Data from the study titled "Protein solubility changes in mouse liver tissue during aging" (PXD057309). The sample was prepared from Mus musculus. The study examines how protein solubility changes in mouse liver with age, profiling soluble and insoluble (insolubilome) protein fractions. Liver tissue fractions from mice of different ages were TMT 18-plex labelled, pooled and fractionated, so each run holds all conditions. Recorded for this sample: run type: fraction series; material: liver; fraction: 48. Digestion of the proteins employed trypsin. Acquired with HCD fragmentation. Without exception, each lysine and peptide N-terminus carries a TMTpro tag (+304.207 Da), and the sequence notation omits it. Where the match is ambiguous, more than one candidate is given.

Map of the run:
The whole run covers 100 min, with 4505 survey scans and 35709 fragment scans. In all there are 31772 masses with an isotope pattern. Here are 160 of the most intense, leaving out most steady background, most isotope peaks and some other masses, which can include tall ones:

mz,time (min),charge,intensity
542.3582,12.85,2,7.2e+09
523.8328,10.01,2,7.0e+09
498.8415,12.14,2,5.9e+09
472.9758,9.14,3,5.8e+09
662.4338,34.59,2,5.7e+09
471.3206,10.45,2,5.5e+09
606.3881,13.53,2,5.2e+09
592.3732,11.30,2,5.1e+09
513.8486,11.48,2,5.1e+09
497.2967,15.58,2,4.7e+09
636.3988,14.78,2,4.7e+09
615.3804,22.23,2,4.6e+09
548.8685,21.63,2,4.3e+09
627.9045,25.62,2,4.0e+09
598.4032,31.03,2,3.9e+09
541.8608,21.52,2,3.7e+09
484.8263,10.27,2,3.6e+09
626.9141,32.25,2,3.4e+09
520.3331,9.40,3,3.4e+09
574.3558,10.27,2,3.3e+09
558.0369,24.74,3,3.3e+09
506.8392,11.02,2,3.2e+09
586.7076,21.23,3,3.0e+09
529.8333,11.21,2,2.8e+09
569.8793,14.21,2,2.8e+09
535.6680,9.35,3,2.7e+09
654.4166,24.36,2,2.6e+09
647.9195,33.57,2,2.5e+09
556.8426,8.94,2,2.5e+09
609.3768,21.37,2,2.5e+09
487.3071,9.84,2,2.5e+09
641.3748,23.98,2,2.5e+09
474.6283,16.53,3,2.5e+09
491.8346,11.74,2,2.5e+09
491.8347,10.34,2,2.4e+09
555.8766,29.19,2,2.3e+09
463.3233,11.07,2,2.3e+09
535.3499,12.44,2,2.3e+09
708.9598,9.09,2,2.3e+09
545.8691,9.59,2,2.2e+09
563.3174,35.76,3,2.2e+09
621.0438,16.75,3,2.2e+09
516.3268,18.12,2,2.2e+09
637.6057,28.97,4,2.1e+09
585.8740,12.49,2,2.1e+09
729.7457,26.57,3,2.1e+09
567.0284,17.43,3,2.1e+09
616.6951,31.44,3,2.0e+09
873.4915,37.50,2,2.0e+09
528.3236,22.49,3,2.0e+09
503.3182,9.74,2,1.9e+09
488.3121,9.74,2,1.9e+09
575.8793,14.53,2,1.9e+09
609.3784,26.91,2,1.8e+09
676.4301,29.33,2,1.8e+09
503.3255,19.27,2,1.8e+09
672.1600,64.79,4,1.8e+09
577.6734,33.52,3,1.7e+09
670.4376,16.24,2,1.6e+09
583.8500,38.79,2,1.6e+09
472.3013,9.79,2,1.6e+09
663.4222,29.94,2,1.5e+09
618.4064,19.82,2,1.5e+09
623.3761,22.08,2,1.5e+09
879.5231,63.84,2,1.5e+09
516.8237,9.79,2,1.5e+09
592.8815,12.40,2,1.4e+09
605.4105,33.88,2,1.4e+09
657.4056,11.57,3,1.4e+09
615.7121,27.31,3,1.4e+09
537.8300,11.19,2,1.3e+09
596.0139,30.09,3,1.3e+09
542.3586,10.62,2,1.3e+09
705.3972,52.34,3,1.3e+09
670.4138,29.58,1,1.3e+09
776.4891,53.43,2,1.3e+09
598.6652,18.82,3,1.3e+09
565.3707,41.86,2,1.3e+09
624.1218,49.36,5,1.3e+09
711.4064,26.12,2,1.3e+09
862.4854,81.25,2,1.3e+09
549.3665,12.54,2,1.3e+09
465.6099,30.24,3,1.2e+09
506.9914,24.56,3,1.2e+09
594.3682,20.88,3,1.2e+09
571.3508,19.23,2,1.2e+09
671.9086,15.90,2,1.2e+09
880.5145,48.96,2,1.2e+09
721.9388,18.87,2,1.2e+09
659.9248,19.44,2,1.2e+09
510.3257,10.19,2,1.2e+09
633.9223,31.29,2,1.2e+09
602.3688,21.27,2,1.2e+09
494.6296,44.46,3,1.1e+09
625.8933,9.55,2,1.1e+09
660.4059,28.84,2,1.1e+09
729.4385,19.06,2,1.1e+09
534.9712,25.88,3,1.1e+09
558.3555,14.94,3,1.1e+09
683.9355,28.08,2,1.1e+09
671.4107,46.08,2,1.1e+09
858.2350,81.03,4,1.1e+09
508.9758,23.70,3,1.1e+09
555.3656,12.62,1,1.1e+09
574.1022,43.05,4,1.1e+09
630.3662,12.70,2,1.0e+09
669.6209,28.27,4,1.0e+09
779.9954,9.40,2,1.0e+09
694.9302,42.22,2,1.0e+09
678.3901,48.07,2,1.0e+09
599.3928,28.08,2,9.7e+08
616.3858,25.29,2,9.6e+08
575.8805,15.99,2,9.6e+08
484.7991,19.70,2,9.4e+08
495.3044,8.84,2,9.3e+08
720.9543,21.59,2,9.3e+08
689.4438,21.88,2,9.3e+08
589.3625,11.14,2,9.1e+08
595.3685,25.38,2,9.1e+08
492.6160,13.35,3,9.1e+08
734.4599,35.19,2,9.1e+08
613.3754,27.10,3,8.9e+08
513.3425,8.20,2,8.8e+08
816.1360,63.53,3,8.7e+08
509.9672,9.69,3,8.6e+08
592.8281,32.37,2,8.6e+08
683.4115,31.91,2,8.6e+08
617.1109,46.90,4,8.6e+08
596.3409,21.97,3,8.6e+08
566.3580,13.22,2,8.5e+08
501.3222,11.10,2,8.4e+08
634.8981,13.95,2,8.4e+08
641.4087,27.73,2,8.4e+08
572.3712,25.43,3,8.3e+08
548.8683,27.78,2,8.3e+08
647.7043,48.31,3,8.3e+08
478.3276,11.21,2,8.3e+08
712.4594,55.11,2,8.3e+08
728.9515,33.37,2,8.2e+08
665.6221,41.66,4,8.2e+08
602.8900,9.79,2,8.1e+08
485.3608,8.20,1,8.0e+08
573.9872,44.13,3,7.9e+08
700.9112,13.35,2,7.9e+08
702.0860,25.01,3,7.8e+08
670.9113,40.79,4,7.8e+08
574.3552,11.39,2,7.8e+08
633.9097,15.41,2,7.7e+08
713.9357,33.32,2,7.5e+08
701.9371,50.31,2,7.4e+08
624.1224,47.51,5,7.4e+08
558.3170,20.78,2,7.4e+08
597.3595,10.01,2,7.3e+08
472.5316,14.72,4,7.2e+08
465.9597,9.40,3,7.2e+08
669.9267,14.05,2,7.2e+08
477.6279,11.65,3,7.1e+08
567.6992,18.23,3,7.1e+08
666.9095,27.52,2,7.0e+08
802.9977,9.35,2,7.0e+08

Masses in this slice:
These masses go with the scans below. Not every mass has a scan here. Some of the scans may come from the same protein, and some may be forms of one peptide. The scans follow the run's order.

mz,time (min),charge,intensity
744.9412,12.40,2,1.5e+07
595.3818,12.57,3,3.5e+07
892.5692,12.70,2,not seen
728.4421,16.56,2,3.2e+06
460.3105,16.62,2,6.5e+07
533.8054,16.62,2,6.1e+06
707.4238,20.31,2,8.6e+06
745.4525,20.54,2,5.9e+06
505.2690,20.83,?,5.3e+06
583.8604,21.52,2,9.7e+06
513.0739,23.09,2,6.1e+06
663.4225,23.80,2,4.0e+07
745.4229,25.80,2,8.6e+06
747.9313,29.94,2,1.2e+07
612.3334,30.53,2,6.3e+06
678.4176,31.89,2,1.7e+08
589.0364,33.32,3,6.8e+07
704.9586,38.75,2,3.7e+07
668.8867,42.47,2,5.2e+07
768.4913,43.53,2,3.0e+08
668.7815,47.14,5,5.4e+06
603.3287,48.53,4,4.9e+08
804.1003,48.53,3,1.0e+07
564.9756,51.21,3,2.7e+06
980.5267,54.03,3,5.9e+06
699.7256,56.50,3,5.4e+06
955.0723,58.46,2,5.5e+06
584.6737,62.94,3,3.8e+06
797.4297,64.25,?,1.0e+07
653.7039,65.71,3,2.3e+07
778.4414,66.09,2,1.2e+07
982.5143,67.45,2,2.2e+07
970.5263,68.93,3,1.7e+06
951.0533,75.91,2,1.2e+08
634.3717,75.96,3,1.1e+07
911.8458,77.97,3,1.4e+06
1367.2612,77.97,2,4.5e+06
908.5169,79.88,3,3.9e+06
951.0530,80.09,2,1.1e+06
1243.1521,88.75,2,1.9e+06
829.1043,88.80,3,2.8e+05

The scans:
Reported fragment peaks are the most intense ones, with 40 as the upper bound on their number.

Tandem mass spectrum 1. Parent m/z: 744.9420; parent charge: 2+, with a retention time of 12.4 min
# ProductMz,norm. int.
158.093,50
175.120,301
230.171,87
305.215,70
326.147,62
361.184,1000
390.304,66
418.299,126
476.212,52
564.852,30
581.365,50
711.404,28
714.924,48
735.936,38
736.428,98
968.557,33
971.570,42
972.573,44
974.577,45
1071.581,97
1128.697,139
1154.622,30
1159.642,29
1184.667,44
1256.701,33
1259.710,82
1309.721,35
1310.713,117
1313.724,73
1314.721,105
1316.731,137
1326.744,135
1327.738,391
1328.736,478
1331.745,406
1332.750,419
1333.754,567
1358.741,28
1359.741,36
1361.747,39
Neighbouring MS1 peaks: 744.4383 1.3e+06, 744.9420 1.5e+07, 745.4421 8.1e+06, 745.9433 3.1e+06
Candidate: IYKDGER, probability 0.99
Source protein: cAMP-dependent protein kinase type II-alpha regulatory subunit (Prkar2a, P12367)
Labelled peaks: 175.120 y1 | 361.184 y3 | 476.212 y4 | 1071.581 y6 | 418.299 b1 | 581.365 b2 | 1128.697 b4 | 564.852 b4(2+) | 158.093 y1-NH3 | 390.304 a1 | 735.936 parent-H2O(2+) | 736.428 parent-NH3(2+) | 711.404 internal-YKD | 305.215 intact tag

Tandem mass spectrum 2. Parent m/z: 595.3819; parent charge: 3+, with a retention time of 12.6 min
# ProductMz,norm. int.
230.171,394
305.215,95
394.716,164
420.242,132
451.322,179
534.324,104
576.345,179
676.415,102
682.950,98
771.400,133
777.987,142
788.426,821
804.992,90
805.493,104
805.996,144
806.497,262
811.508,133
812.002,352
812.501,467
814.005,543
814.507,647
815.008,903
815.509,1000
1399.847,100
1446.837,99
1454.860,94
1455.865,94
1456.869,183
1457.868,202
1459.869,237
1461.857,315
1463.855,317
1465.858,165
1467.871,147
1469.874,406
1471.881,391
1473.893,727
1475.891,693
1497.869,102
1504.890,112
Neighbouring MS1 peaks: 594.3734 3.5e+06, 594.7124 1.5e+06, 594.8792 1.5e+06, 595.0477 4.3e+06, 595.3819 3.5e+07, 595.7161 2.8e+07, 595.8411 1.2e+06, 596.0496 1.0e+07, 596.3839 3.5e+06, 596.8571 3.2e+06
Candidate: DRPDIKK, probability 0.90
Source protein: Nebulette (Nebl, Q0II04) (or a close relative)
Labelled peaks: 451.322 y1 | 682.950 y6(2+) | 420.242 b1 | 576.345 b2 | 788.426 b4 | 394.716 b4(2+) | 771.400 b4-NH3 | 305.215 intact tag

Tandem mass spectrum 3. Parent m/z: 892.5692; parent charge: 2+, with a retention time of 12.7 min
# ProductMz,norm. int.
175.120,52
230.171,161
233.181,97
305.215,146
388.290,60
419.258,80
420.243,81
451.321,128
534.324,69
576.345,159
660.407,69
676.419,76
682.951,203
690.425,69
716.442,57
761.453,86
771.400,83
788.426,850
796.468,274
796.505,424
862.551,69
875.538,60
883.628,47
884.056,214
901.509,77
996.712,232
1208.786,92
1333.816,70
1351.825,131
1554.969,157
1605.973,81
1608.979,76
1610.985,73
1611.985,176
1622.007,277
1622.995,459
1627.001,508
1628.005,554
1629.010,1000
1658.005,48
Same neutral mass as scan 2, in a different charge state and at about the same time. The peaks in common include that scan's b1, b2, b4, y1 and y6(2+).
Candidate: DRPDIKK, probability 0.99
Source protein: Nebulette (Nebl, Q0II04) (or a close relative)
Labelled peaks: 451.321 y1 | 883.628 y2 | 996.712 y3 | 1208.786 y5 | 682.951 y6(2+) | 420.243 b1 | 576.345 b2 | 788.426 b4 | 901.509 b5 | 1333.816 b6 | 771.400 b4-NH3 | 884.056 parent-NH3(2+) | 305.215 intact tag

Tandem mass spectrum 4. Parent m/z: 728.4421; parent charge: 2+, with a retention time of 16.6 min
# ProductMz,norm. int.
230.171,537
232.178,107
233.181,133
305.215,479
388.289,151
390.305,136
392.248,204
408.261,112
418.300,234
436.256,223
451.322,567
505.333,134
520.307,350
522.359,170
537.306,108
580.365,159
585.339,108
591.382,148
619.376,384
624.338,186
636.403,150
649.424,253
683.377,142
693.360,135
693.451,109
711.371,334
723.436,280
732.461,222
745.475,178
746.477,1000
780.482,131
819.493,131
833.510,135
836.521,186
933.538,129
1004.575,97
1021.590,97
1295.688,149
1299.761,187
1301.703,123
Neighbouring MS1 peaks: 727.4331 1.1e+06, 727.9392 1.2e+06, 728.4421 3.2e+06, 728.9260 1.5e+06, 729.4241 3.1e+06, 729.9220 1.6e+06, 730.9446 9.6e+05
Candidate: SQVGSLEK, probability 0.95
Source protein: MutL homolog 3 (Mlh3, A0A1Y7VMP7)
Labelled peaks: 451.322 y1 | 580.365 y2 | 693.451 y3 | 780.482 y4 | 392.248 b1 | 520.307 b2 | 619.376 b3 | 819.493 y5-H2O | 591.382 a3 | 305.215 intact tag
Probable second peptide in the scan: SQVISNAK (2+), giving 522.359 y2 | 636.403 y3 | 723.436 y4 | 732.461 b4 | 836.521 y5 | 933.538 b6 | 1004.575 b7

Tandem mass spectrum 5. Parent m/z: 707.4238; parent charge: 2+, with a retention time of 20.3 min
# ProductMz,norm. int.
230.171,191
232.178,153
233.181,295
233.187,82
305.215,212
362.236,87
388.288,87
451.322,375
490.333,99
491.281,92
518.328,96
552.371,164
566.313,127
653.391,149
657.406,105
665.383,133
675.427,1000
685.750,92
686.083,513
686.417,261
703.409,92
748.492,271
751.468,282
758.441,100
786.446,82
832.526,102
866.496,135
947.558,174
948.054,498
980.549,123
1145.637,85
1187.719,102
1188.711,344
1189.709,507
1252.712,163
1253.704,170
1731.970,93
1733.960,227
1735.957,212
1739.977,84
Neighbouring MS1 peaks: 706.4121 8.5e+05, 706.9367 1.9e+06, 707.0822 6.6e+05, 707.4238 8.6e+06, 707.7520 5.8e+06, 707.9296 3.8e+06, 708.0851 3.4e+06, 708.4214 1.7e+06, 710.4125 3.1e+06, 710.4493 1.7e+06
Candidate: GGVGGAM(+15.99)LK, probability 0.90
Source protein: Desmoglein-2 (Dsg2, O55111)
Labelled peaks: 451.322 y1 | 362.236 b1 | 518.328 b3 | 703.409 b6 | 832.526 y6-CH4SO | 786.446 b7-CH4SO | 490.333 a3 | 675.427 parent-CH4SO(2+) | 305.215 intact tag

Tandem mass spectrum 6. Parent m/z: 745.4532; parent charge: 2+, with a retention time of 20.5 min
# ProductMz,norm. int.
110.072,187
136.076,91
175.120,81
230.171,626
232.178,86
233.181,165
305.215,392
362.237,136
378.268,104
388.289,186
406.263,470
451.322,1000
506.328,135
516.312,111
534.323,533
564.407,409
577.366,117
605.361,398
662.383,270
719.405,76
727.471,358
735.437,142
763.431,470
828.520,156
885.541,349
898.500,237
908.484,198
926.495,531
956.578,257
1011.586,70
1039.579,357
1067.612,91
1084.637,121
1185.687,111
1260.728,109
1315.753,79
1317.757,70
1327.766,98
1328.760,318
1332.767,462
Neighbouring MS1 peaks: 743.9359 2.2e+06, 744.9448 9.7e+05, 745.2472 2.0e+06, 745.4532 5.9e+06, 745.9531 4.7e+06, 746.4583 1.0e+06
Candidate: TQAGTYIK, probability 0.99
Source protein: tRNA pseudouridine synthase Pus10 (Pus10, Q9D3U0)
Labelled peaks: 451.322 y1 | 564.407 y2 | 727.471 y3 | 828.520 y4 | 885.541 y5 | 956.578 y6 | 1084.637 y7 | 406.263 b1 | 534.323 b2 | 605.361 b3 | 662.383 b4 | 763.431 b5 | 926.495 b6 | 1039.579 b7 | 1067.612 y7-NH3 | 516.312 b2-H2O | 908.484 b6-H2O | 378.268 a1 | 506.328 a2 | 577.366 a3 | 735.437 a5 | 898.500 a6 | 1011.586 a7 | 136.076 immonium Y | 305.215 intact tag

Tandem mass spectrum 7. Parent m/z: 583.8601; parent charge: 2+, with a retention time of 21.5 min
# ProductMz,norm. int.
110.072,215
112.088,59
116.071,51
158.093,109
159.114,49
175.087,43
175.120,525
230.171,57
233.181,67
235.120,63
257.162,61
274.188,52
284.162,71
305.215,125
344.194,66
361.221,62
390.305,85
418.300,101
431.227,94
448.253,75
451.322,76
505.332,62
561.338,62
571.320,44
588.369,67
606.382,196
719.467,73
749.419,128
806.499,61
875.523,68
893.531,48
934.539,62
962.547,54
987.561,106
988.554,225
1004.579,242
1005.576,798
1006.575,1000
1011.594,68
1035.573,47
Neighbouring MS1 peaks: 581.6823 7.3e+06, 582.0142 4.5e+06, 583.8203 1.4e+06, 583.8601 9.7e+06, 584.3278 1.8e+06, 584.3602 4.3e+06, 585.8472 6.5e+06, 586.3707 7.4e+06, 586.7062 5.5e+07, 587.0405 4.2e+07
Candidate: ISTISSVR, probability 0.99
Source protein: Desmoplakin (Dsp, E9Q557)
Labelled peaks: 175.120 y1 | 274.188 y2 | 361.221 y3 | 448.253 y4 | 561.338 y5 | 749.419 y7 | 418.300 b1 | 505.332 b2 | 606.382 b3 | 719.467 b4 | 806.499 b5 | 893.531 b6 | 158.093 y1-NH3 | 257.162 y2-NH3 | 344.194 y3-NH3 | 431.227 y4-NH3 | 588.369 b3-H2O | 875.523 b6-H2O | 390.305 a1 | 112.088 immonium R-NH3 | 305.215 intact tag

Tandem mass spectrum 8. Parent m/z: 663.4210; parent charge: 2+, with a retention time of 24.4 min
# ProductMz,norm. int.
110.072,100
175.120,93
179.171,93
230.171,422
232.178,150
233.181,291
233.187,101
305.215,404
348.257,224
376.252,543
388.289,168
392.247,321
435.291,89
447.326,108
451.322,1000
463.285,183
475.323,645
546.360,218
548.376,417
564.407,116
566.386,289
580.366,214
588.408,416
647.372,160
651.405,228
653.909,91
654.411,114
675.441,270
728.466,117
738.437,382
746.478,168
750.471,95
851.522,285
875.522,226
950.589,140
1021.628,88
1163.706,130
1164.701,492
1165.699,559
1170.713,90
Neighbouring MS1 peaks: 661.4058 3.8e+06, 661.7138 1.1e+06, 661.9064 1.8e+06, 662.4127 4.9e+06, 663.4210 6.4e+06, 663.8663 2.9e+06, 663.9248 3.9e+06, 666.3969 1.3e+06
Candidate: AVLSAEK, probability 0.99
Source protein: Serpin H1 (Serpinh1, P19324) (or a close relative)
Labelled peaks: 451.322 y1 | 580.366 y2 | 651.405 y3 | 738.437 y4 | 851.522 y5 | 950.589 y6 | 376.252 b1 | 475.323 b2 | 588.408 b3 | 675.441 b4 | 746.478 b5 | 875.522 b6 | 728.466 b5-H2O | 348.257 a1 | 447.326 a2 | 654.411 parent-H2O(2+) | 305.215 intact tag

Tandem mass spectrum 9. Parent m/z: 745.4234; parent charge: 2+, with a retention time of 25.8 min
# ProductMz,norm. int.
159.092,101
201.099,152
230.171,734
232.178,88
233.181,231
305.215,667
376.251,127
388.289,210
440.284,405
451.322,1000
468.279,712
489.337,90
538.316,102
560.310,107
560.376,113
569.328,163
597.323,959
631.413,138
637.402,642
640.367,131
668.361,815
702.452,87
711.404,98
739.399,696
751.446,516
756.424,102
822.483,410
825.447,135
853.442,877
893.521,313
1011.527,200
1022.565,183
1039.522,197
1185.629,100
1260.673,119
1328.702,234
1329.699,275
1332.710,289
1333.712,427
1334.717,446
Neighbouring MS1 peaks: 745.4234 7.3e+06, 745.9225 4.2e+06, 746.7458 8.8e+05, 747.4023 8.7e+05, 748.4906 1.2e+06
Candidate: YEAANWK, probability 0.99
Source protein: Proteasome subunit alpha type-6 (Psma6, Q9QUM9)
Labelled peaks: 451.322 y1 | 637.402 y2 | 751.446 y3 | 822.483 y4 | 893.521 y5 | 1022.565 y6 | 468.279 b1 | 597.323 b2 | 668.361 b3 | 739.399 b4 | 853.442 b5 | 1039.522 b6 | 440.284 a1 | 569.328 a2 | 640.367 a3 | 711.404 a4 | 825.447 a5 | 1011.527 a6 | 159.092 immonium W | 305.215 intact tag

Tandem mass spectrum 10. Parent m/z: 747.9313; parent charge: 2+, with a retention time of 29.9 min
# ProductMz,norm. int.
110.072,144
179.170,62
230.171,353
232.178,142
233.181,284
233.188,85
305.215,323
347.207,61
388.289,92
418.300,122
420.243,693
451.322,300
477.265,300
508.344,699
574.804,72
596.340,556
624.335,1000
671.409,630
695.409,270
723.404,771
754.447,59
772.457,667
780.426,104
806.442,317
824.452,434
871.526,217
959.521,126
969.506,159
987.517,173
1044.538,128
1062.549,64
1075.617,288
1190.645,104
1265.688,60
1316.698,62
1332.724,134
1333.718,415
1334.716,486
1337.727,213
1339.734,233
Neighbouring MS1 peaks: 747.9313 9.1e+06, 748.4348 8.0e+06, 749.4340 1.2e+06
Candidate: DGFVTYGK, probability 0.99
Source protein: Macrophage mannose receptor 1 (Mrc1, Q61830)
Labelled peaks: 451.322 y1 | 508.344 y2 | 671.409 y3 | 772.457 y4 | 871.526 y5 | 1075.617 y7 | 420.243 b1 | 477.265 b2 | 624.335 b3 | 723.404 b4 | 824.452 b5 | 987.517 b6 | 1044.538 b7 | 754.447 y4-H2O | 806.442 b5-H2O | 969.506 b6-H2O | 596.340 a3 | 695.409 a4 | 959.521 a6 | 305.215 intact tag

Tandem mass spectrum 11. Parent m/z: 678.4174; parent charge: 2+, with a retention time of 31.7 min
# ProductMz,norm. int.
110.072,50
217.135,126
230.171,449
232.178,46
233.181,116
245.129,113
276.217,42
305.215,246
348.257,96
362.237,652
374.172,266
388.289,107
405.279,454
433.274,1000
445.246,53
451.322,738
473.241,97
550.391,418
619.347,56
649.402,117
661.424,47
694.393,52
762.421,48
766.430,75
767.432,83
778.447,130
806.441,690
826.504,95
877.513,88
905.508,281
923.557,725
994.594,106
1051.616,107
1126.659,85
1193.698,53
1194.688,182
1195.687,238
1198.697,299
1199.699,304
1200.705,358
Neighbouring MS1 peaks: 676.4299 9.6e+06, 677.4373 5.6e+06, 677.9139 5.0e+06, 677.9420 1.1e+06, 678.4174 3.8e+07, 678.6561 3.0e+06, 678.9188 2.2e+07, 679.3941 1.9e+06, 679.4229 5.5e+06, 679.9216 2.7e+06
Candidate: GAPFEVK, probability 0.99
Source protein: Aminoacyl tRNA synthase complex-interacting multifunctional protein 1 (Aimp1, P31230)
Labelled peaks: 451.322 y1 | 550.391 y2 | 826.504 y4 | 923.557 y5 | 994.594 y6 | 362.237 b1 | 433.274 b2 | 806.441 b5 | 905.508 b6 | 661.424 y3-H2O | 405.279 a2 | 778.447 a5 | 877.513 a6 | 217.135 internal-PF-CO | 245.129 internal-PF | 374.172 internal-PFE | 473.241 internal-PFEV | 305.215 intact tag

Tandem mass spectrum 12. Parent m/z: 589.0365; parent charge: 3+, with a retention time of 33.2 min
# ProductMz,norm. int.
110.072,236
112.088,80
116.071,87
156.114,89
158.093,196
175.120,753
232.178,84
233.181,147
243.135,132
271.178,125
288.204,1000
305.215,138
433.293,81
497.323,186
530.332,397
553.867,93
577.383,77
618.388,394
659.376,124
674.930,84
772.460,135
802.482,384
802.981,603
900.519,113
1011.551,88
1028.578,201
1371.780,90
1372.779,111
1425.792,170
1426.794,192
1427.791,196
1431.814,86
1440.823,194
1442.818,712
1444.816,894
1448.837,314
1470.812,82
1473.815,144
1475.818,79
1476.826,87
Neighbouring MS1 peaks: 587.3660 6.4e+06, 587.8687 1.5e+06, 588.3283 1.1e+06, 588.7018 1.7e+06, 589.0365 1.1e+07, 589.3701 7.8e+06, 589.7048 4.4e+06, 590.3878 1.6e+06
Candidate: KQQLEIELR, probability 0.99
Source protein: Desmoplakin (Dsp, E9Q557)
Labelled peaks: 175.120 y1 | 288.204 y2 | 530.332 y4 | 659.376 y5 | 772.460 y6 | 900.519 y7 | 1028.578 y8 | 433.293 b2(2+) | 497.323 b3(2+) | 553.867 b4(2+) | 618.388 b5(2+) | 674.930 b6(2+) | 158.093 y1-NH3 | 271.178 y2-NH3 | 1011.551 y8-NH3 | 243.135 internal-LE | 112.088 immonium R-NH3 | 305.215 intact tag

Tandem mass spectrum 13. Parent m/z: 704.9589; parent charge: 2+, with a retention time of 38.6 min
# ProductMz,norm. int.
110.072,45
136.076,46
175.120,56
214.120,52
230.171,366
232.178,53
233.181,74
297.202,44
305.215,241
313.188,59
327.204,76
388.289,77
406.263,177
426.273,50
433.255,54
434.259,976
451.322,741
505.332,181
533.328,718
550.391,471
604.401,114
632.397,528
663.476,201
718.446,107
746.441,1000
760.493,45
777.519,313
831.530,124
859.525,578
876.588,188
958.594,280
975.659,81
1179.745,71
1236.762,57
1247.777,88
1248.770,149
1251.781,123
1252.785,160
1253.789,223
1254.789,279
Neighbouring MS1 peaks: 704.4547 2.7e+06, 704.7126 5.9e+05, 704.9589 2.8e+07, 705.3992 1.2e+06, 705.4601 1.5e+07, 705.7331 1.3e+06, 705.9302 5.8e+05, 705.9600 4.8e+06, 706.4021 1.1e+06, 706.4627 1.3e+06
Candidate: EVVNIVK, probability 0.99
Source protein: von Willebrand factor A domain-containing protein 8 (Vwa8, Q8CC88)
Labelled peaks: 451.322 y1 | 550.391 y2 | 663.476 y3 | 777.519 y4 | 876.588 y5 | 975.659 y6 | 434.259 b1 | 533.328 b2 | 632.397 b3 | 746.441 b4 | 859.525 b5 | 958.594 b6 | 760.493 y4-NH3 | 406.263 a1 | 505.332 a2 | 604.401 a3 | 718.446 a4 | 831.530 a5 | 214.120 internal-VN | 313.188 internal-VVN | 327.204 internal-VNI | 426.273 internal-VVNI | 305.215 intact tag

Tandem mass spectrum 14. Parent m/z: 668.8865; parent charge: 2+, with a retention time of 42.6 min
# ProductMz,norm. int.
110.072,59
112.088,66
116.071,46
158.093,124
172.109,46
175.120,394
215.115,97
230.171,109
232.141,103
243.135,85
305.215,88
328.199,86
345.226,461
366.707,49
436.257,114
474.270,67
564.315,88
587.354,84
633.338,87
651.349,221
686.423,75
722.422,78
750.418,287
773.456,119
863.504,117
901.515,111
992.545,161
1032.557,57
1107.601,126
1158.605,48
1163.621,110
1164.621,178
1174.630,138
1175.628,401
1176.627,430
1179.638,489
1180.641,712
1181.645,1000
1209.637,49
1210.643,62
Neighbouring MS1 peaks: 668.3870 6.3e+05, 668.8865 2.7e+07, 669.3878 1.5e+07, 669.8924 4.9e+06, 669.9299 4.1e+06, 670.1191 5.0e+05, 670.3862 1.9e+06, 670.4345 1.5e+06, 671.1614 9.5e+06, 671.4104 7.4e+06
Candidate: MQSVIELGR, probability 0.99
Source protein: Isoleucine--tRNA ligase, cytoplasmic (Iars1, Q8BU30)
Labelled peaks: 175.120 y1 | 232.141 y2 | 345.226 y3 | 474.270 y4 | 587.354 y5 | 686.423 y6 | 773.456 y7 | 901.515 y8 | 436.257 b1 | 564.315 b2 | 651.349 b3 | 750.418 b4 | 863.504 b5 | 992.545 b6 | 158.093 y1-NH3 | 215.115 y2-NH3 | 328.199 y3-NH3 | 633.338 b3-H2O | 722.422 a4 | 112.088 immonium R-NH3 | 305.215 intact tag

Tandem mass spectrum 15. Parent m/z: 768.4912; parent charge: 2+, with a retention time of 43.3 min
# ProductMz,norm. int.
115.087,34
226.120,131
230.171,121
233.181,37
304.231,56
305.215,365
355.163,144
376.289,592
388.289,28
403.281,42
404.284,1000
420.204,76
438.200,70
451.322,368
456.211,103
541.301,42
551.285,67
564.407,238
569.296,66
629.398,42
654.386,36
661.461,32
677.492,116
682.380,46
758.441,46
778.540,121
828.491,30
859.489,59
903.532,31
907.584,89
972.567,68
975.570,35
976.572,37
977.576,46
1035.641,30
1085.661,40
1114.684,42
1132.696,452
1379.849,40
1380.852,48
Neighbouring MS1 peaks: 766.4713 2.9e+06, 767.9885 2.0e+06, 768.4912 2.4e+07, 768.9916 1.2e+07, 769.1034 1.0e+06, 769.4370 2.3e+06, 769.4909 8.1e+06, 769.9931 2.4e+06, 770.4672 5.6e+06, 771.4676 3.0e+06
Candidate: VPQETLLK, probability 0.99
Source protein: Selenide, water dikinase 2 (Sephs2, P97364)
Labelled peaks: 451.322 y1 | 564.407 y2 | 677.492 y3 | 778.540 y4 | 907.584 y5 | 1035.641 y6 | 1132.696 y7 | 404.284 b1 | 629.398 b3 | 758.441 b4 | 859.489 b5 | 972.567 b6 | 1085.661 b7 | 1114.684 y7-H2O | 376.289 a1 | 226.120 internal-PQ | 355.163 internal-PQE | 456.211 internal-PQET | 569.296 internal-PQETL | 682.380 internal-PQETLL | 305.215 intact tag

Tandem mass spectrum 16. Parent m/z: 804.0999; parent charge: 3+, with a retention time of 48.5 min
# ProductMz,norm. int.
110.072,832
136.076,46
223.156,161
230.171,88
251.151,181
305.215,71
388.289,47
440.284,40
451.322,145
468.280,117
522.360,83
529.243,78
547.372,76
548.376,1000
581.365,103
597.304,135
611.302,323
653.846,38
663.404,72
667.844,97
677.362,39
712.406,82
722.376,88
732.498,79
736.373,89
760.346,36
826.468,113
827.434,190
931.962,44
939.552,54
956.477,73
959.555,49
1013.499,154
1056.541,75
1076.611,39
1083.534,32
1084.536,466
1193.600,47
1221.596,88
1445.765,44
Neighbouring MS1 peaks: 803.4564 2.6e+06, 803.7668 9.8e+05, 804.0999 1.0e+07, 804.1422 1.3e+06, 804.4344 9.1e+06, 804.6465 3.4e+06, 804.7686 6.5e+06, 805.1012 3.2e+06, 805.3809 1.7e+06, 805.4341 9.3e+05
Candidate: YLMDEGAHLHIYDPK, probability 0.99
Source protein: UDP-glucose 6-dehydrogenase (Ugdh, O70475)
Labelled peaks: 451.322 y1 | 548.376 y2 | 663.404 y3 | 826.468 y4 | 939.552 y5 | 1076.611 y6 | 468.280 b1 | 581.365 b2 | 712.406 b3 | 827.434 b4 | 956.477 b5 | 1013.499 b6 | 1084.536 b7 | 1221.596 b8 | 611.302 b8(2+) | 667.844 b9(2+) | 736.373 b10(2+) | 931.962 b13(2+) | 440.284 a1 | 1056.541 a7 | 1193.600 a8 | 223.156 internal-HL-CO | 251.151 internal-HL | 529.243 internal-HIYD | 110.072 immonium H | 136.076 immonium Y | 305.215 intact tag

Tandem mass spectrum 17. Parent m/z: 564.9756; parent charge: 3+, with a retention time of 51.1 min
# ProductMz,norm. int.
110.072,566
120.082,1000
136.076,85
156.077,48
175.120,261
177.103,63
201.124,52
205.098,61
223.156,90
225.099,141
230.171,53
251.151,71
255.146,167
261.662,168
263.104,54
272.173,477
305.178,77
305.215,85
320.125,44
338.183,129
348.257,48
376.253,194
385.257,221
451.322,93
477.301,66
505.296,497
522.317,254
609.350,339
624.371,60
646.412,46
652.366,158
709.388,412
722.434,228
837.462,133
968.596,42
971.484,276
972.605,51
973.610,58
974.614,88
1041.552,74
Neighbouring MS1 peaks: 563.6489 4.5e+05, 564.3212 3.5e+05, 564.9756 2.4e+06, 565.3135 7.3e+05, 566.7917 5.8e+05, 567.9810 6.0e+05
Candidate: AEFGFDLSHIPR, probability 0.99
Source protein: Trans-1,2-dihydrobenzene-1,2-diol dehydrogenase (Dhdh, Q9DBB8)
Labelled peaks: 175.120 y1 | 272.173 y2 | 385.257 y3 | 522.317 y4 | 261.662 y4(2+) | 609.350 y5 | 305.178 y5(2+) | 722.434 y6 | 837.462 y7 | 1041.552 y9 | 376.253 b1 | 505.296 b2 | 652.366 b3 | 709.388 b4 | 971.484 b6 | 255.146 y2-NH3 | 348.257 a1 | 477.301 a2 | 624.371 a3 | 177.103 internal-FG-CO | 201.124 internal-LS | 205.098 internal-FG | 223.156 internal-HI-CO | 225.099 internal-SH | 251.151 internal-HI | 263.104 internal-FD | 320.125 internal-GFD | 338.183 internal-LSH | 110.072 immonium H | 120.082 immonium F | 305.215 intact tag

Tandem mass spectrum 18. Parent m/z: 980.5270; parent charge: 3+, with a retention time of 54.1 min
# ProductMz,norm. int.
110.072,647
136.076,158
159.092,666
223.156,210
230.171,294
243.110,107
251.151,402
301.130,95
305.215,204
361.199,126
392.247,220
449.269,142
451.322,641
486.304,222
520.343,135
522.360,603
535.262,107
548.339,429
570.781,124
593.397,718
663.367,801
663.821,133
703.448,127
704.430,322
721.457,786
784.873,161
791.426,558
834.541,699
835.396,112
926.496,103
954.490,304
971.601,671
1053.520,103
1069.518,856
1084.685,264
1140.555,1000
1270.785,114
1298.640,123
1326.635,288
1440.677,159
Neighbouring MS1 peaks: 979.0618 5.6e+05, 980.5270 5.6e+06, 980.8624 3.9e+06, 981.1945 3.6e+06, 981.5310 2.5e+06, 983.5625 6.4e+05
Candidate: SGVDQYDAWNQTSVIHLQAAK, probability 0.99
Source protein: Peroxisomal acyl-coenzyme A oxidase 2 (Acox2, Q9QXD1)
Labelled peaks: 451.322 y1 | 522.360 y2 | 593.397 y3 | 721.457 y4 | 834.541 y5 | 971.601 y6 | 486.304 y6(2+) | 1084.685 y7 | 1270.785 y9 | 392.247 b1 | 449.269 b2 | 548.339 b3 | 663.367 b4 | 791.426 b5 | 954.490 b6 | 1069.518 b7 | 1140.555 b8 | 1326.635 b9 | 1440.677 b10 | 1053.520 b16(2+) | 703.448 y4-H2O | 704.430 y4-NH3 | 520.343 a3 | 926.496 a6 | 1298.640 a9 | 223.156 internal-IH-CO | 243.110 internal-NQ | 251.151 internal-IH | 301.130 internal-WN | 110.072 immonium H | 136.076 immonium Y | 159.092 immonium W | 305.215 intact tag

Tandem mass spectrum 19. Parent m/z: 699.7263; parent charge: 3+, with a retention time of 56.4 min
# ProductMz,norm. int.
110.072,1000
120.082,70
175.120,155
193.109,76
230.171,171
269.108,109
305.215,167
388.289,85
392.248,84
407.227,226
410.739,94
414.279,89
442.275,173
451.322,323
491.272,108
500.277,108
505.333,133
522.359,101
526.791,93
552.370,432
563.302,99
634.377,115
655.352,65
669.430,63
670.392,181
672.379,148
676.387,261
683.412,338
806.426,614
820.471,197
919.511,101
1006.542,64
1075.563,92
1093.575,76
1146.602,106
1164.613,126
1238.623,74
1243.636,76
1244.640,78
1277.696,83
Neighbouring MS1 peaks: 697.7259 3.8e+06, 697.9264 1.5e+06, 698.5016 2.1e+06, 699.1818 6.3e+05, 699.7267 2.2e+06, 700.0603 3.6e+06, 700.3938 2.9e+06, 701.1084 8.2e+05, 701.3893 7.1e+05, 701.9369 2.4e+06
Candidate: SIEGDLSSAIHMTK, probability 0.99
Source protein: MKIAA4127 protein (Bltp3a, Q570Z6)
Labelled peaks: 451.322 y1 | 552.370 y2 | 683.412 y3 | 820.471 y4 | 410.739 y4(2+) | 392.248 b1 | 505.333 b2 | 634.377 b3 | 806.426 b5 | 919.511 b6 | 1006.542 b7 | 1093.575 b8 | 1164.613 b9 | 1277.696 b10 | 1075.563 b8-H2O | 1146.602 b9-H2O | 269.108 internal-HM | 110.072 immonium H | 305.215 intact tag

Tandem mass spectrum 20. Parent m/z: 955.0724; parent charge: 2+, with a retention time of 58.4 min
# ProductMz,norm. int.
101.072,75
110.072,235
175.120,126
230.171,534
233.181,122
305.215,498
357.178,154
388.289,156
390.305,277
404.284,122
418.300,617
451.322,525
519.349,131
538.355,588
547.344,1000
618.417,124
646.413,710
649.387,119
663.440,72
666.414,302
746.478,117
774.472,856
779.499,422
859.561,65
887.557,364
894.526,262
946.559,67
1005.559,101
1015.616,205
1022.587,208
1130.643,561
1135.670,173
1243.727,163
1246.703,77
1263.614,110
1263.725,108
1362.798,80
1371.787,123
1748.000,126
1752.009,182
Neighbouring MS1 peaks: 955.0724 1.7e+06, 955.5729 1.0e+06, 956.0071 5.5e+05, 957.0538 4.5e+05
Candidate: LEVQLQDLQSK, probability 0.99
Source protein: Myosin-11 (Myh11, O08638)
Labelled peaks: 451.322 y1 | 538.355 y2 | 666.414 y3 | 779.499 y4 | 894.526 y5 | 1022.587 y6 | 1135.670 y7 | 1263.725 y8 | 1362.798 y9 | 418.300 b1 | 547.344 b2 | 646.413 b3 | 774.472 b4 | 887.557 b5 | 1015.616 b6 | 1130.643 b7 | 1243.727 b8 | 1371.787 b9 | 649.387 y3-NH3 | 1005.559 y6-NH3 | 1246.703 y8-NH3 | 390.305 a1 | 519.349 a2 | 618.417 a3 | 746.478 a4 | 859.561 a5 | 946.559 parent-NH3(2+) | 357.178 internal-EVQ | 101.072 immonium Q | 305.215 intact tag

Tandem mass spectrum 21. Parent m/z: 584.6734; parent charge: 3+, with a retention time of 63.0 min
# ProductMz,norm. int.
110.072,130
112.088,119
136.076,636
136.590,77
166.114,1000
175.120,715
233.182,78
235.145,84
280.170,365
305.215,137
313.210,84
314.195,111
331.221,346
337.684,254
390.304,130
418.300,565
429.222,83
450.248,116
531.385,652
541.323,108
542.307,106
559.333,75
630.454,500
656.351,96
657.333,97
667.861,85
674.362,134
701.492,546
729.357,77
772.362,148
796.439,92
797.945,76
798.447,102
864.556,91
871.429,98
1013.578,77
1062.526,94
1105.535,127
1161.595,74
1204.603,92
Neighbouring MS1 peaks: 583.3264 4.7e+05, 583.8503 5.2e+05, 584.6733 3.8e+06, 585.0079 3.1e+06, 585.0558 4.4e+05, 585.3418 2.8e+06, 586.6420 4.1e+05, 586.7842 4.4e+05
Candidate: LIVAYVDDLDRR, probability 0.99
Source protein: Transcription elongation regulator 1 (Tcerg1, Q8CGF7)
Labelled peaks: 175.120 y1 | 331.221 y2 | 166.114 y2(2+) | 559.333 y4 | 280.170 y4(2+) | 674.362 y5 | 337.684 y5(2+) | 667.861 y11(2+) | 418.300 b1 | 531.385 b2 | 630.454 b3 | 701.492 b4 | 864.556 b5 | 313.210 y2-H2O | 314.195 y2-NH3 | 429.222 y3-NH3 | 541.323 y4-H2O | 542.307 y4-NH3 | 656.351 y5-H2O | 657.333 y5-NH3 | 772.362 y6-NH3 | 871.429 y7-NH3 | 1105.535 y9-NH3 | 1204.603 y10-NH3 | 390.304 a1 | 112.088 immonium R-NH3 | 136.076 immonium Y | 305.215 intact tag

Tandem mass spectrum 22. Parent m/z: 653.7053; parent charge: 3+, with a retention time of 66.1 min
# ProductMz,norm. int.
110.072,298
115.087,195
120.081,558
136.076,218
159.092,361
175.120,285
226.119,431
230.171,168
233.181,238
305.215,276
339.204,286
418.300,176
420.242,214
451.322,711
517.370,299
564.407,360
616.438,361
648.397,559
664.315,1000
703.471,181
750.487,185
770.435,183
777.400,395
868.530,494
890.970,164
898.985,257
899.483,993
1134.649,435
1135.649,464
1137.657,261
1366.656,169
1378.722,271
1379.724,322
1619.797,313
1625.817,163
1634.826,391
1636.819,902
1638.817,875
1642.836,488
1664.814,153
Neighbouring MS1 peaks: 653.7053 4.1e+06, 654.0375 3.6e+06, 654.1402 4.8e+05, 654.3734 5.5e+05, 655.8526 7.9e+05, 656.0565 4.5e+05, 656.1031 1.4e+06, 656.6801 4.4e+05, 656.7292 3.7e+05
Candidate: DEDLFREWLK, probability 0.99
Source protein: Barrier-to-autointegration factor (Banf1, O54962)
Labelled peaks: 451.322 y1 | 564.407 y2 | 750.487 y3 | 648.397 y7(2+) | 770.435 y9(2+) | 420.242 b1 | 664.315 b3 | 777.400 b4 | 120.081 immonium F | 159.092 immonium W | 305.215 intact tag

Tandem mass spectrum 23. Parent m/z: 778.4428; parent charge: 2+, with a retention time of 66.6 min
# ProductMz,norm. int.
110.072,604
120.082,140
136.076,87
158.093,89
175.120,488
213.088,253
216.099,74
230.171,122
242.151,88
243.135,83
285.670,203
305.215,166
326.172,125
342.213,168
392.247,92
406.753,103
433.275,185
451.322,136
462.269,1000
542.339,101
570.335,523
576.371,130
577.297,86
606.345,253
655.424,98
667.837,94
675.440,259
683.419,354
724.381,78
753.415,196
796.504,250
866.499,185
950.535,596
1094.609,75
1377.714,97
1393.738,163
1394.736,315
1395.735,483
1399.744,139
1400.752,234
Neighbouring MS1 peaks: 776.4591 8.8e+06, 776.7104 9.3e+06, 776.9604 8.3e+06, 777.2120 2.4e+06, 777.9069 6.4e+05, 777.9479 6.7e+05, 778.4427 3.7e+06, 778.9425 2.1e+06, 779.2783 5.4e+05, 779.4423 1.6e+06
Candidate: SVDFLLDSSLR, probability 0.99
Source protein: Mitochondrial fission process protein 1 (Mtfp1, Q9CRB8)
Labelled peaks: 175.120 y1 | 462.269 y4 | 577.297 y5 | 950.535 y8 | 392.247 b1 | 606.345 b3 | 753.415 b4 | 866.499 b5 | 1094.609 b7 | 158.093 y1-NH3 | 120.082 immonium F | 305.215 intact tag

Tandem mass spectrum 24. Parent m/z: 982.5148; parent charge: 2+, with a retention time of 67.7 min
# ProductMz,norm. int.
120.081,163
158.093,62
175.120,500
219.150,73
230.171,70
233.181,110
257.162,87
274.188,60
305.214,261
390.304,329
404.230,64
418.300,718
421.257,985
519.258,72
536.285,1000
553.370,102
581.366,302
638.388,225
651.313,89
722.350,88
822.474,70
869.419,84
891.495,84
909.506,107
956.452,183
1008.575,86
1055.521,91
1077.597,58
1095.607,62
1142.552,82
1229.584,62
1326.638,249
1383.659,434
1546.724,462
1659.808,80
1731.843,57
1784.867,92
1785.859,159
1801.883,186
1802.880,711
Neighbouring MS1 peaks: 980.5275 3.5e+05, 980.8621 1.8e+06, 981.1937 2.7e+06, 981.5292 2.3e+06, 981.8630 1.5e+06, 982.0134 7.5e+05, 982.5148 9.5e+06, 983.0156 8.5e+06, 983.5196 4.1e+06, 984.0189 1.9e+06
Candidate: LYGPSSVSFADDFVR, probability 0.99
Source protein: Serpin H1 (Serpinh1, P19324)
Labelled peaks: 175.120 y1 | 274.188 y2 | 421.257 y3 | 536.285 y4 | 651.313 y5 | 722.350 y6 | 869.419 y7 | 956.452 y8 | 1055.521 y9 | 1142.552 y10 | 1229.584 y11 | 1326.638 y12 | 1383.659 y13 | 1546.724 y14 | 418.300 b1 | 581.366 b2 | 638.388 b3 | 822.474 b5 | 909.506 b6 | 1008.575 b7 | 1095.607 b8 | 158.093 y1-NH3 | 257.162 y2-NH3 | 404.230 y3-NH3 | 519.258 y4-NH3 | 891.495 b6-H2O | 1077.597 b8-H2O | 390.304 a1 | 553.370 a2 | 120.081 immonium F | 305.214 intact tag

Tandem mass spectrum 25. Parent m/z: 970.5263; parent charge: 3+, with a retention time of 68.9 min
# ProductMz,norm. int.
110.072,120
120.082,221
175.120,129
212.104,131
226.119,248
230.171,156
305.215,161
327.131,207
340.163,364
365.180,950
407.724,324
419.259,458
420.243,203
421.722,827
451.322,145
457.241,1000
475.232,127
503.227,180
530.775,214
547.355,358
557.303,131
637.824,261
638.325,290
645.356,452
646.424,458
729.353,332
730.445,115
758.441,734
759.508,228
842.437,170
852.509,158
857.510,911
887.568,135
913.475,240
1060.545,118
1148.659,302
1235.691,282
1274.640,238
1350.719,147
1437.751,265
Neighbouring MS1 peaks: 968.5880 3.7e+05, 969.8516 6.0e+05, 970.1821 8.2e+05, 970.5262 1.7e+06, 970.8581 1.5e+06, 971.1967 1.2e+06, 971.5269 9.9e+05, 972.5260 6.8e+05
Candidate: NPELVPQNYISDSPAQSIVQHLR, probability 0.90
Source protein: von Willebrand factor A domain-containing protein 8 (Vwa8, Q8CC88)
Labelled peaks: 175.120 y1 | 852.509 y7 | 1148.659 y10 | 1235.691 y11 | 1350.719 y12 | 1437.751 y13 | 419.259 b1 | 645.356 b3 | 758.441 b4 | 857.510 b5 | 730.445 a4 | 340.163 internal-PQN | 503.227 internal-PQNY | 110.072 immonium H | 305.215 intact tag

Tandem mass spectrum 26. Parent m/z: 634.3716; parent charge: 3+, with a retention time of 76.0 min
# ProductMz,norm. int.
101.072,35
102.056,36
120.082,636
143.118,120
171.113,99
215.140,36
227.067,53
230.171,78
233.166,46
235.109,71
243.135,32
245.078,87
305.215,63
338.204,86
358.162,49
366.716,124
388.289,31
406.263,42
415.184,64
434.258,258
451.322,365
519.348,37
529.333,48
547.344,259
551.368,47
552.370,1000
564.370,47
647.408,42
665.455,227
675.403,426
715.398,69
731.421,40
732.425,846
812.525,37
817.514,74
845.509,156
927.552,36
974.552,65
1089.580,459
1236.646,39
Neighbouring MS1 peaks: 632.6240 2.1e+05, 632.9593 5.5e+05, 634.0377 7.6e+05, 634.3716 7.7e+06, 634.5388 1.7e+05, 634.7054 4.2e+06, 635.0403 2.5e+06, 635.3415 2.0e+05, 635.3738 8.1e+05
Candidate: ELQGLEDFITK, probability 0.99
Source protein: Cytochrome P450 2A4 (Cyp2a4, P15392) (or a close relative)
Labelled peaks: 451.322 y1 | 552.370 y2 | 665.455 y3 | 812.525 y4 | 927.552 y5 | 434.258 b1 | 547.344 b2 | 675.403 b3 | 732.425 b4 | 845.509 b5 | 974.552 b6 | 1089.580 b7 | 1236.646 b8 | 529.333 b2-H2O | 715.398 b4-NH3 | 406.263 a1 | 519.348 a2 | 647.408 a3 | 817.514 a5 | 143.118 internal-GL-CO | 171.113 internal-GL | 215.140 internal-IT | 227.067 internal-ED-H2O | 243.135 internal-LE | 245.078 internal-ED | 358.162 internal-LED | 415.184 internal-GLED | 101.072 immonium Q | 102.056 immonium E | 120.082 immonium F | 305.215 intact tag

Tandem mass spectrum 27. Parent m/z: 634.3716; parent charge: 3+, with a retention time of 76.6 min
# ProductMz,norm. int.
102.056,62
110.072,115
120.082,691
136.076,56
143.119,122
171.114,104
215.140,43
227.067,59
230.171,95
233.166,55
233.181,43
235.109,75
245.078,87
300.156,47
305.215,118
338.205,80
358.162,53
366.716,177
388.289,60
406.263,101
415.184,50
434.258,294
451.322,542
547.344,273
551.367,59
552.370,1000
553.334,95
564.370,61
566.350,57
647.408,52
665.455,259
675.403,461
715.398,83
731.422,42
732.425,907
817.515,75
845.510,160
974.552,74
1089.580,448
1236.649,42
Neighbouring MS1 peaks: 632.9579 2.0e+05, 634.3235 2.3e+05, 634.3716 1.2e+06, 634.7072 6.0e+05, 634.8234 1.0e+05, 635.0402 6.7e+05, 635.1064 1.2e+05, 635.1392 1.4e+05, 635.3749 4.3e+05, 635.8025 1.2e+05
Same precursor as scan 26. The peaks in common include that scan's b4, b5, b6, b7, b8, y1, y2 and y3.
Candidate: ELQGLEDFITK, probability 0.99
Source protein: Cytochrome P450 2A4 (Cyp2a4, P15392) (or a close relative)
Labelled peaks: 451.322 y1 | 552.370 y2 | 665.455 y3 | 434.258 b1 | 547.344 b2 | 675.403 b3 | 732.425 b4 | 845.510 b5 | 974.552 b6 | 1089.580 b7 | 1236.649 b8 | 715.398 b4-NH3 | 406.263 a1 | 647.408 a3 | 817.515 a5 | 143.119 internal-GL-CO | 171.114 internal-GL | 215.140 internal-IT | 227.067 internal-ED-H2O | 245.078 internal-ED | 300.156 internal-GLE | 358.162 internal-LED | 415.184 internal-GLED | 102.056 immonium E | 120.082 immonium F | 305.215 intact tag

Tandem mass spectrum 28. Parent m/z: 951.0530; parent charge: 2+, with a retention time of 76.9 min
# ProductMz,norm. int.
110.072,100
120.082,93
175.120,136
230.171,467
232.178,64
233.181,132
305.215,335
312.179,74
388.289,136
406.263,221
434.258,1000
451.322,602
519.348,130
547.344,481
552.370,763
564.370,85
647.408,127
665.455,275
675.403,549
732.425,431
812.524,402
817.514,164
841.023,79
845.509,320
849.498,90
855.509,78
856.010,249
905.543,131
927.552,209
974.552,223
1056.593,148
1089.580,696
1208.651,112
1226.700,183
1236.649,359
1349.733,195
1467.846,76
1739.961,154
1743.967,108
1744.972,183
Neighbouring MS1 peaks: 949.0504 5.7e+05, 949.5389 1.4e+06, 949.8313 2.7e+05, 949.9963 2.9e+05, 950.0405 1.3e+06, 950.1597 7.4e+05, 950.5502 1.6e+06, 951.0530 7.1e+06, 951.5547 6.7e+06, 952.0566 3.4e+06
Same neutral mass as scan 26, in a different charge state. Recurring here: scan 26's b6, b7, b8, y1, y2, y3, y4 and y5.
Candidate: ELQGLEDFITK, probability 0.99
Source protein: Cytochrome P450 2A4 (Cyp2a4, P15392) (or a close relative)
Labelled peaks: 451.322 y1 | 552.370 y2 | 665.455 y3 | 812.524 y4 | 927.552 y5 | 1056.593 y6 | 1226.700 y8 | 1467.846 y10 | 434.258 b1 | 547.344 b2 | 675.403 b3 | 732.425 b4 | 845.509 b5 | 974.552 b6 | 1089.580 b7 | 1236.649 b8 | 1349.733 b9 | 406.263 a1 | 519.348 a2 | 647.408 a3 | 817.514 a5 | 1208.651 a8 | 120.082 immonium F | 305.215 intact tag

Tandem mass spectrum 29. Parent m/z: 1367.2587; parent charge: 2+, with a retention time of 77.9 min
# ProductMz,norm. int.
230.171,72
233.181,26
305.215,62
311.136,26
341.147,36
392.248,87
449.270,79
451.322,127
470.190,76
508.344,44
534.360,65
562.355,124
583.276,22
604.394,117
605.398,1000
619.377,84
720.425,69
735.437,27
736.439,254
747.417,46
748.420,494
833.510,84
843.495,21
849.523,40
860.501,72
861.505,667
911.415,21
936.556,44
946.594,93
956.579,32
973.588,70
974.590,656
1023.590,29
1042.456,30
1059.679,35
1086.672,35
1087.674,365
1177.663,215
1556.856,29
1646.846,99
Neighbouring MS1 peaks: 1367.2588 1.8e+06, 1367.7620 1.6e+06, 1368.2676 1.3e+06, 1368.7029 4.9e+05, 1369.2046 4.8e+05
Candidate: SGLGELILPENEPGSSIMPGK, probability 0.99
Source protein: Fumarate hydratase, mitochondrial (Fh, P97807)
Labelled peaks: 451.322 y1 | 508.344 y2 | 605.398 y3 | 736.439 y4 | 849.523 y5 | 936.556 y6 | 1023.590 y7 | 1177.663 y9 | 1646.846 y13 | 392.248 b1 | 449.270 b2 | 562.355 b3 | 619.377 b4 | 748.420 b5 | 861.505 b6 | 974.590 b7 | 1087.674 b8 | 1556.856 b12 | 843.495 b6-H2O | 956.579 b7-H2O | 534.360 a3 | 720.425 a5 | 833.510 a6 | 946.594 a7 | 1059.679 a8 | 341.147 internal-PEN | 470.190 internal-PENE | 305.215 intact tag

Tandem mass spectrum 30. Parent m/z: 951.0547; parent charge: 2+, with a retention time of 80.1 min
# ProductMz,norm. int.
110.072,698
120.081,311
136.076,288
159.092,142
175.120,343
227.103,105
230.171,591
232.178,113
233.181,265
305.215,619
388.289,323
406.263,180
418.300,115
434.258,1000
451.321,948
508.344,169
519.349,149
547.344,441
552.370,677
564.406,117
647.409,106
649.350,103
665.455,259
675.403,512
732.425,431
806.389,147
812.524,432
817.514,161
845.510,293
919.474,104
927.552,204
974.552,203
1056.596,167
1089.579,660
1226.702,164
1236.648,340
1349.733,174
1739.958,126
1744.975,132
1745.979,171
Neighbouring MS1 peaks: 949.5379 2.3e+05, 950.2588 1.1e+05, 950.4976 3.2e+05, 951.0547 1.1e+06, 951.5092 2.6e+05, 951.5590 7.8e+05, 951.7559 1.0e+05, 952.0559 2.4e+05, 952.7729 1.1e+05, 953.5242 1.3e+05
Same neutral mass as scan 26, in a different charge state, but 4 min later. Shared peaks include scan 26's b6, b7, b8, y1, y2, y3, y4 and y5.
Candidate: ELQGLEDFITK, probability 0.99
Source protein: Cytochrome P450 2A4 (Cyp2a4, P15392) (or a close relative)
Labelled peaks: 451.321 y1 | 552.370 y2 | 665.455 y3 | 812.524 y4 | 927.552 y5 | 1056.596 y6 | 1226.702 y8 | 434.258 b1 | 547.344 b2 | 675.403 b3 | 732.425 b4 | 845.510 b5 | 974.552 b6 | 1089.579 b7 | 1236.648 b8 | 1349.733 b9 | 406.263 a1 | 519.349 a2 | 647.409 a3 | 817.514 a5 | 120.081 immonium F | 305.215 intact tag

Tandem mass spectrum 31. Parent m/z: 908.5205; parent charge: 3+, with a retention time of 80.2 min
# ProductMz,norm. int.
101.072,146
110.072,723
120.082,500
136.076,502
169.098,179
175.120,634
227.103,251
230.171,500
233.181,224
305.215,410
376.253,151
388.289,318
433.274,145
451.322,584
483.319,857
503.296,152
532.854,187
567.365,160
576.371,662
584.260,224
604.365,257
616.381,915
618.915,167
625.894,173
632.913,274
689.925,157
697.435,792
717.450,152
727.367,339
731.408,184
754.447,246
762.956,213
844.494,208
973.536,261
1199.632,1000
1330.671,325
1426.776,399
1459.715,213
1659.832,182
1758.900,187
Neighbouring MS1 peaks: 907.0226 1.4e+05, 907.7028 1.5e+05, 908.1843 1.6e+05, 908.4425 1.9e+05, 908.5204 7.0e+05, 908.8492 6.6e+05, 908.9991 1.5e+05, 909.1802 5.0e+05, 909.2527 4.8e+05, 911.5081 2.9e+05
Candidate: KLDVSIEMPEELDISQLR, probability 0.90
Source protein: Ubiquitin carboxyl-terminal hydrolase 5 (Usp5, P56399)
Labelled peaks: 175.120 y1 | 503.296 y4 | 616.381 y5 | 731.408 y6 | 844.494 y7 | 973.536 y8 | 1199.632 y10 | 1330.671 y11 | 1459.715 y12 | 1659.832 y14 | 1758.900 y15 | 483.319 b3(2+) | 532.854 b4(2+) | 576.371 b5(2+) | 632.913 b6(2+) | 697.435 b7(2+) | 762.956 b8(2+) | 567.365 b5-H2O(2+) | 754.447 b8-NH3(2+) | 227.103 internal-PE | 584.260 internal-PEELD | 101.072 immonium Q | 305.215 intact tag

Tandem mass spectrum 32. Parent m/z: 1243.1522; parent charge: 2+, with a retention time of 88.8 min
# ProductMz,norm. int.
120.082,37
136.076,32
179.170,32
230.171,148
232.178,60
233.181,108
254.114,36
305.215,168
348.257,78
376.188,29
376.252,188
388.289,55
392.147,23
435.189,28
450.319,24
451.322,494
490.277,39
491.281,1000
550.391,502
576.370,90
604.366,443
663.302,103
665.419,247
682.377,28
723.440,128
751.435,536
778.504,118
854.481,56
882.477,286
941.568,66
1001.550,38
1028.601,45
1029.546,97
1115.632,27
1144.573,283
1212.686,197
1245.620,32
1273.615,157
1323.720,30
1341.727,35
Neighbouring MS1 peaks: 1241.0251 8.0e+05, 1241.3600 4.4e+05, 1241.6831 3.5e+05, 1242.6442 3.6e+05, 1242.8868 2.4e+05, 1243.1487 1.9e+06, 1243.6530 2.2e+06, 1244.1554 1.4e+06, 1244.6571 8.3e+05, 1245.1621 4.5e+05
Candidate: ADIFMFDEPSSYLDVK, probability 0.99
Source protein: ATP-binding cassette sub-family E member 1 (Abce1, P61222)
Labelled peaks: 451.322 y1 | 550.391 y2 | 665.419 y3 | 778.504 y4 | 941.568 y5 | 1028.601 y6 | 1115.632 y7 | 1212.686 y8 | 1341.727 y9 | 376.252 b1 | 491.281 b2 | 604.366 b3 | 751.435 b4 | 882.477 b5 | 1029.546 b6 | 1144.573 b7 | 1273.615 b8 | 1323.720 y9-H2O | 348.257 a1 | 576.370 a3 | 723.440 a4 | 854.481 a5 | 1001.550 a6 | 1245.620 a8 | 376.188 internal-DIF | 392.147 internal-FDE | 435.189 internal-PSSY | 663.302 internal-PSSYLD | 120.082 immonium F | 136.076 immonium Y | 305.215 intact tag

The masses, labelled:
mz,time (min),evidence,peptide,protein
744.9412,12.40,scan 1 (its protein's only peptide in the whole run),IYKDGER,Prkar2a (rests on one peptide)
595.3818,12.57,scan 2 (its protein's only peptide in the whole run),DRPDIKK,Nebl (or a close relative) (rests on one peptide)
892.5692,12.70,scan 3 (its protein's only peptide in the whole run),DRPDIKK,Nebl (or a close relative) (rests on one peptide)
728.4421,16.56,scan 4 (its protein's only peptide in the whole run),SQVGSLEK,Mlh3 (rests on one peptide)
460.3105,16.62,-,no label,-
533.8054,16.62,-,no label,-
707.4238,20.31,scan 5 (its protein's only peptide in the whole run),GGVGGAM(+15.99)LK,Dsg2 (rests on one peptide)
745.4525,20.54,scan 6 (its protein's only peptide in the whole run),TQAGTYIK,Pus10 (rests on one peptide)
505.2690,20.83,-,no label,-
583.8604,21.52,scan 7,ISTISSVR,Dsp
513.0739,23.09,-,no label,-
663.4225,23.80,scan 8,AVLSAEK,Serpinh1 (or a close relative)
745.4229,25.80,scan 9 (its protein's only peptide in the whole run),YEAANWK,Psma6 (rests on one peptide)
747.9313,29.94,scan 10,DGFVTYGK,Mrc1
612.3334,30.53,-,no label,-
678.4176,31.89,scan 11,GAPFEVK,Aimp1
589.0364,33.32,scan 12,KQQLEIELR,Dsp
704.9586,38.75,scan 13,EVVNIVK,Vwa8
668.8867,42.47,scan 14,MQSVIELGR,Iars1
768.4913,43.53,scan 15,VPQETLLK,Sephs2
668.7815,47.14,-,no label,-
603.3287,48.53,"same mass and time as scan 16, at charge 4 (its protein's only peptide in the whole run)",YLMDEGAHLHIYDPK,Ugdh (rests on one peptide)
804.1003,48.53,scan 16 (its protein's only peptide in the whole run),YLMDEGAHLHIYDPK,Ugdh (rests on one peptide)
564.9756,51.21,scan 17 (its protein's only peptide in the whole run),AEFGFDLSHIPR,Dhdh (rests on one peptide)
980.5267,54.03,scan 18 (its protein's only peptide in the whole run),SGVDQYDAWNQTSVIHLQAAK,Acox2 (rests on one peptide)
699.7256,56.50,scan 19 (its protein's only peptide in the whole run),SIEGDLSSAIHMTK,Bltp3a (rests on one peptide)
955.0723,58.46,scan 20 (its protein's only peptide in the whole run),LEVQLQDLQSK,Myh11 (rests on one peptide)
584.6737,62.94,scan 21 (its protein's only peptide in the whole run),LIVAYVDDLDRR,Tcerg1 (rests on one peptide)
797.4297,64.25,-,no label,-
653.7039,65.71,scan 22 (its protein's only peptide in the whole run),DEDLFREWLK,Banf1 (rests on one peptide)
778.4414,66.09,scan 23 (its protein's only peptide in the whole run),SVDFLLDSSLR,Mtfp1 (rests on one peptide)
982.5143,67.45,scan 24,LYGPSSVSFADDFVR,Serpinh1
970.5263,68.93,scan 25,NPELVPQNYISDSPAQSIVQHLR,Vwa8
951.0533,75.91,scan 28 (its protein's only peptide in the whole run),ELQGLEDFITK,Cyp2a4 (or a close relative) (rests on one peptide)
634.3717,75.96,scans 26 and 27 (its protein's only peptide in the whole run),ELQGLEDFITK,Cyp2a4 (or a close relative) (rests on one peptide)
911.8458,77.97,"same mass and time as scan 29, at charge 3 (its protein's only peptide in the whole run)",SGLGELILPENEPGSSIMPGK,Fh (rests on one peptide)
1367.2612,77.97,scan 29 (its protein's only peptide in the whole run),SGLGELILPENEPGSSIMPGK,Fh (rests on one peptide)
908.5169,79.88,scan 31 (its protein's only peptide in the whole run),KLDVSIEMPEELDISQLR,Usp5 (rests on one peptide)
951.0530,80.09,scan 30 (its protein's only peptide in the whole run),ELQGLEDFITK,Cyp2a4 (or a close relative) (rests on one peptide)
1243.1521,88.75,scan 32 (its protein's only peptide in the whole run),ADIFMFDEPSSYLDVK,Abce1 (rests on one peptide)
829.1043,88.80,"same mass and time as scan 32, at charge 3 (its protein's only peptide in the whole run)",ADIFMFDEPSSYLDVK,Abce1 (rests on one peptide)

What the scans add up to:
- Scans 7 and 12: 2 peptides of Desmoplakin (Dsp, E9Q557). These scans cover residues 1456-1464 and 2605-2612 of its 2883 residues.
- Scans 8 and 24: 2 peptides of Serpin H1 (Serpinh1, P19324). These scans cover residues 94-100 and 133-147 of its 417 residues. 1 of the peptides could also come from a close relative.
- Scans 13 and 25: 2 peptides of von Willebrand factor A domain-containing protein 8 (Vwa8, Q8CC88). These scans cover residues 71-93 and 978-984 of its 1905 residues.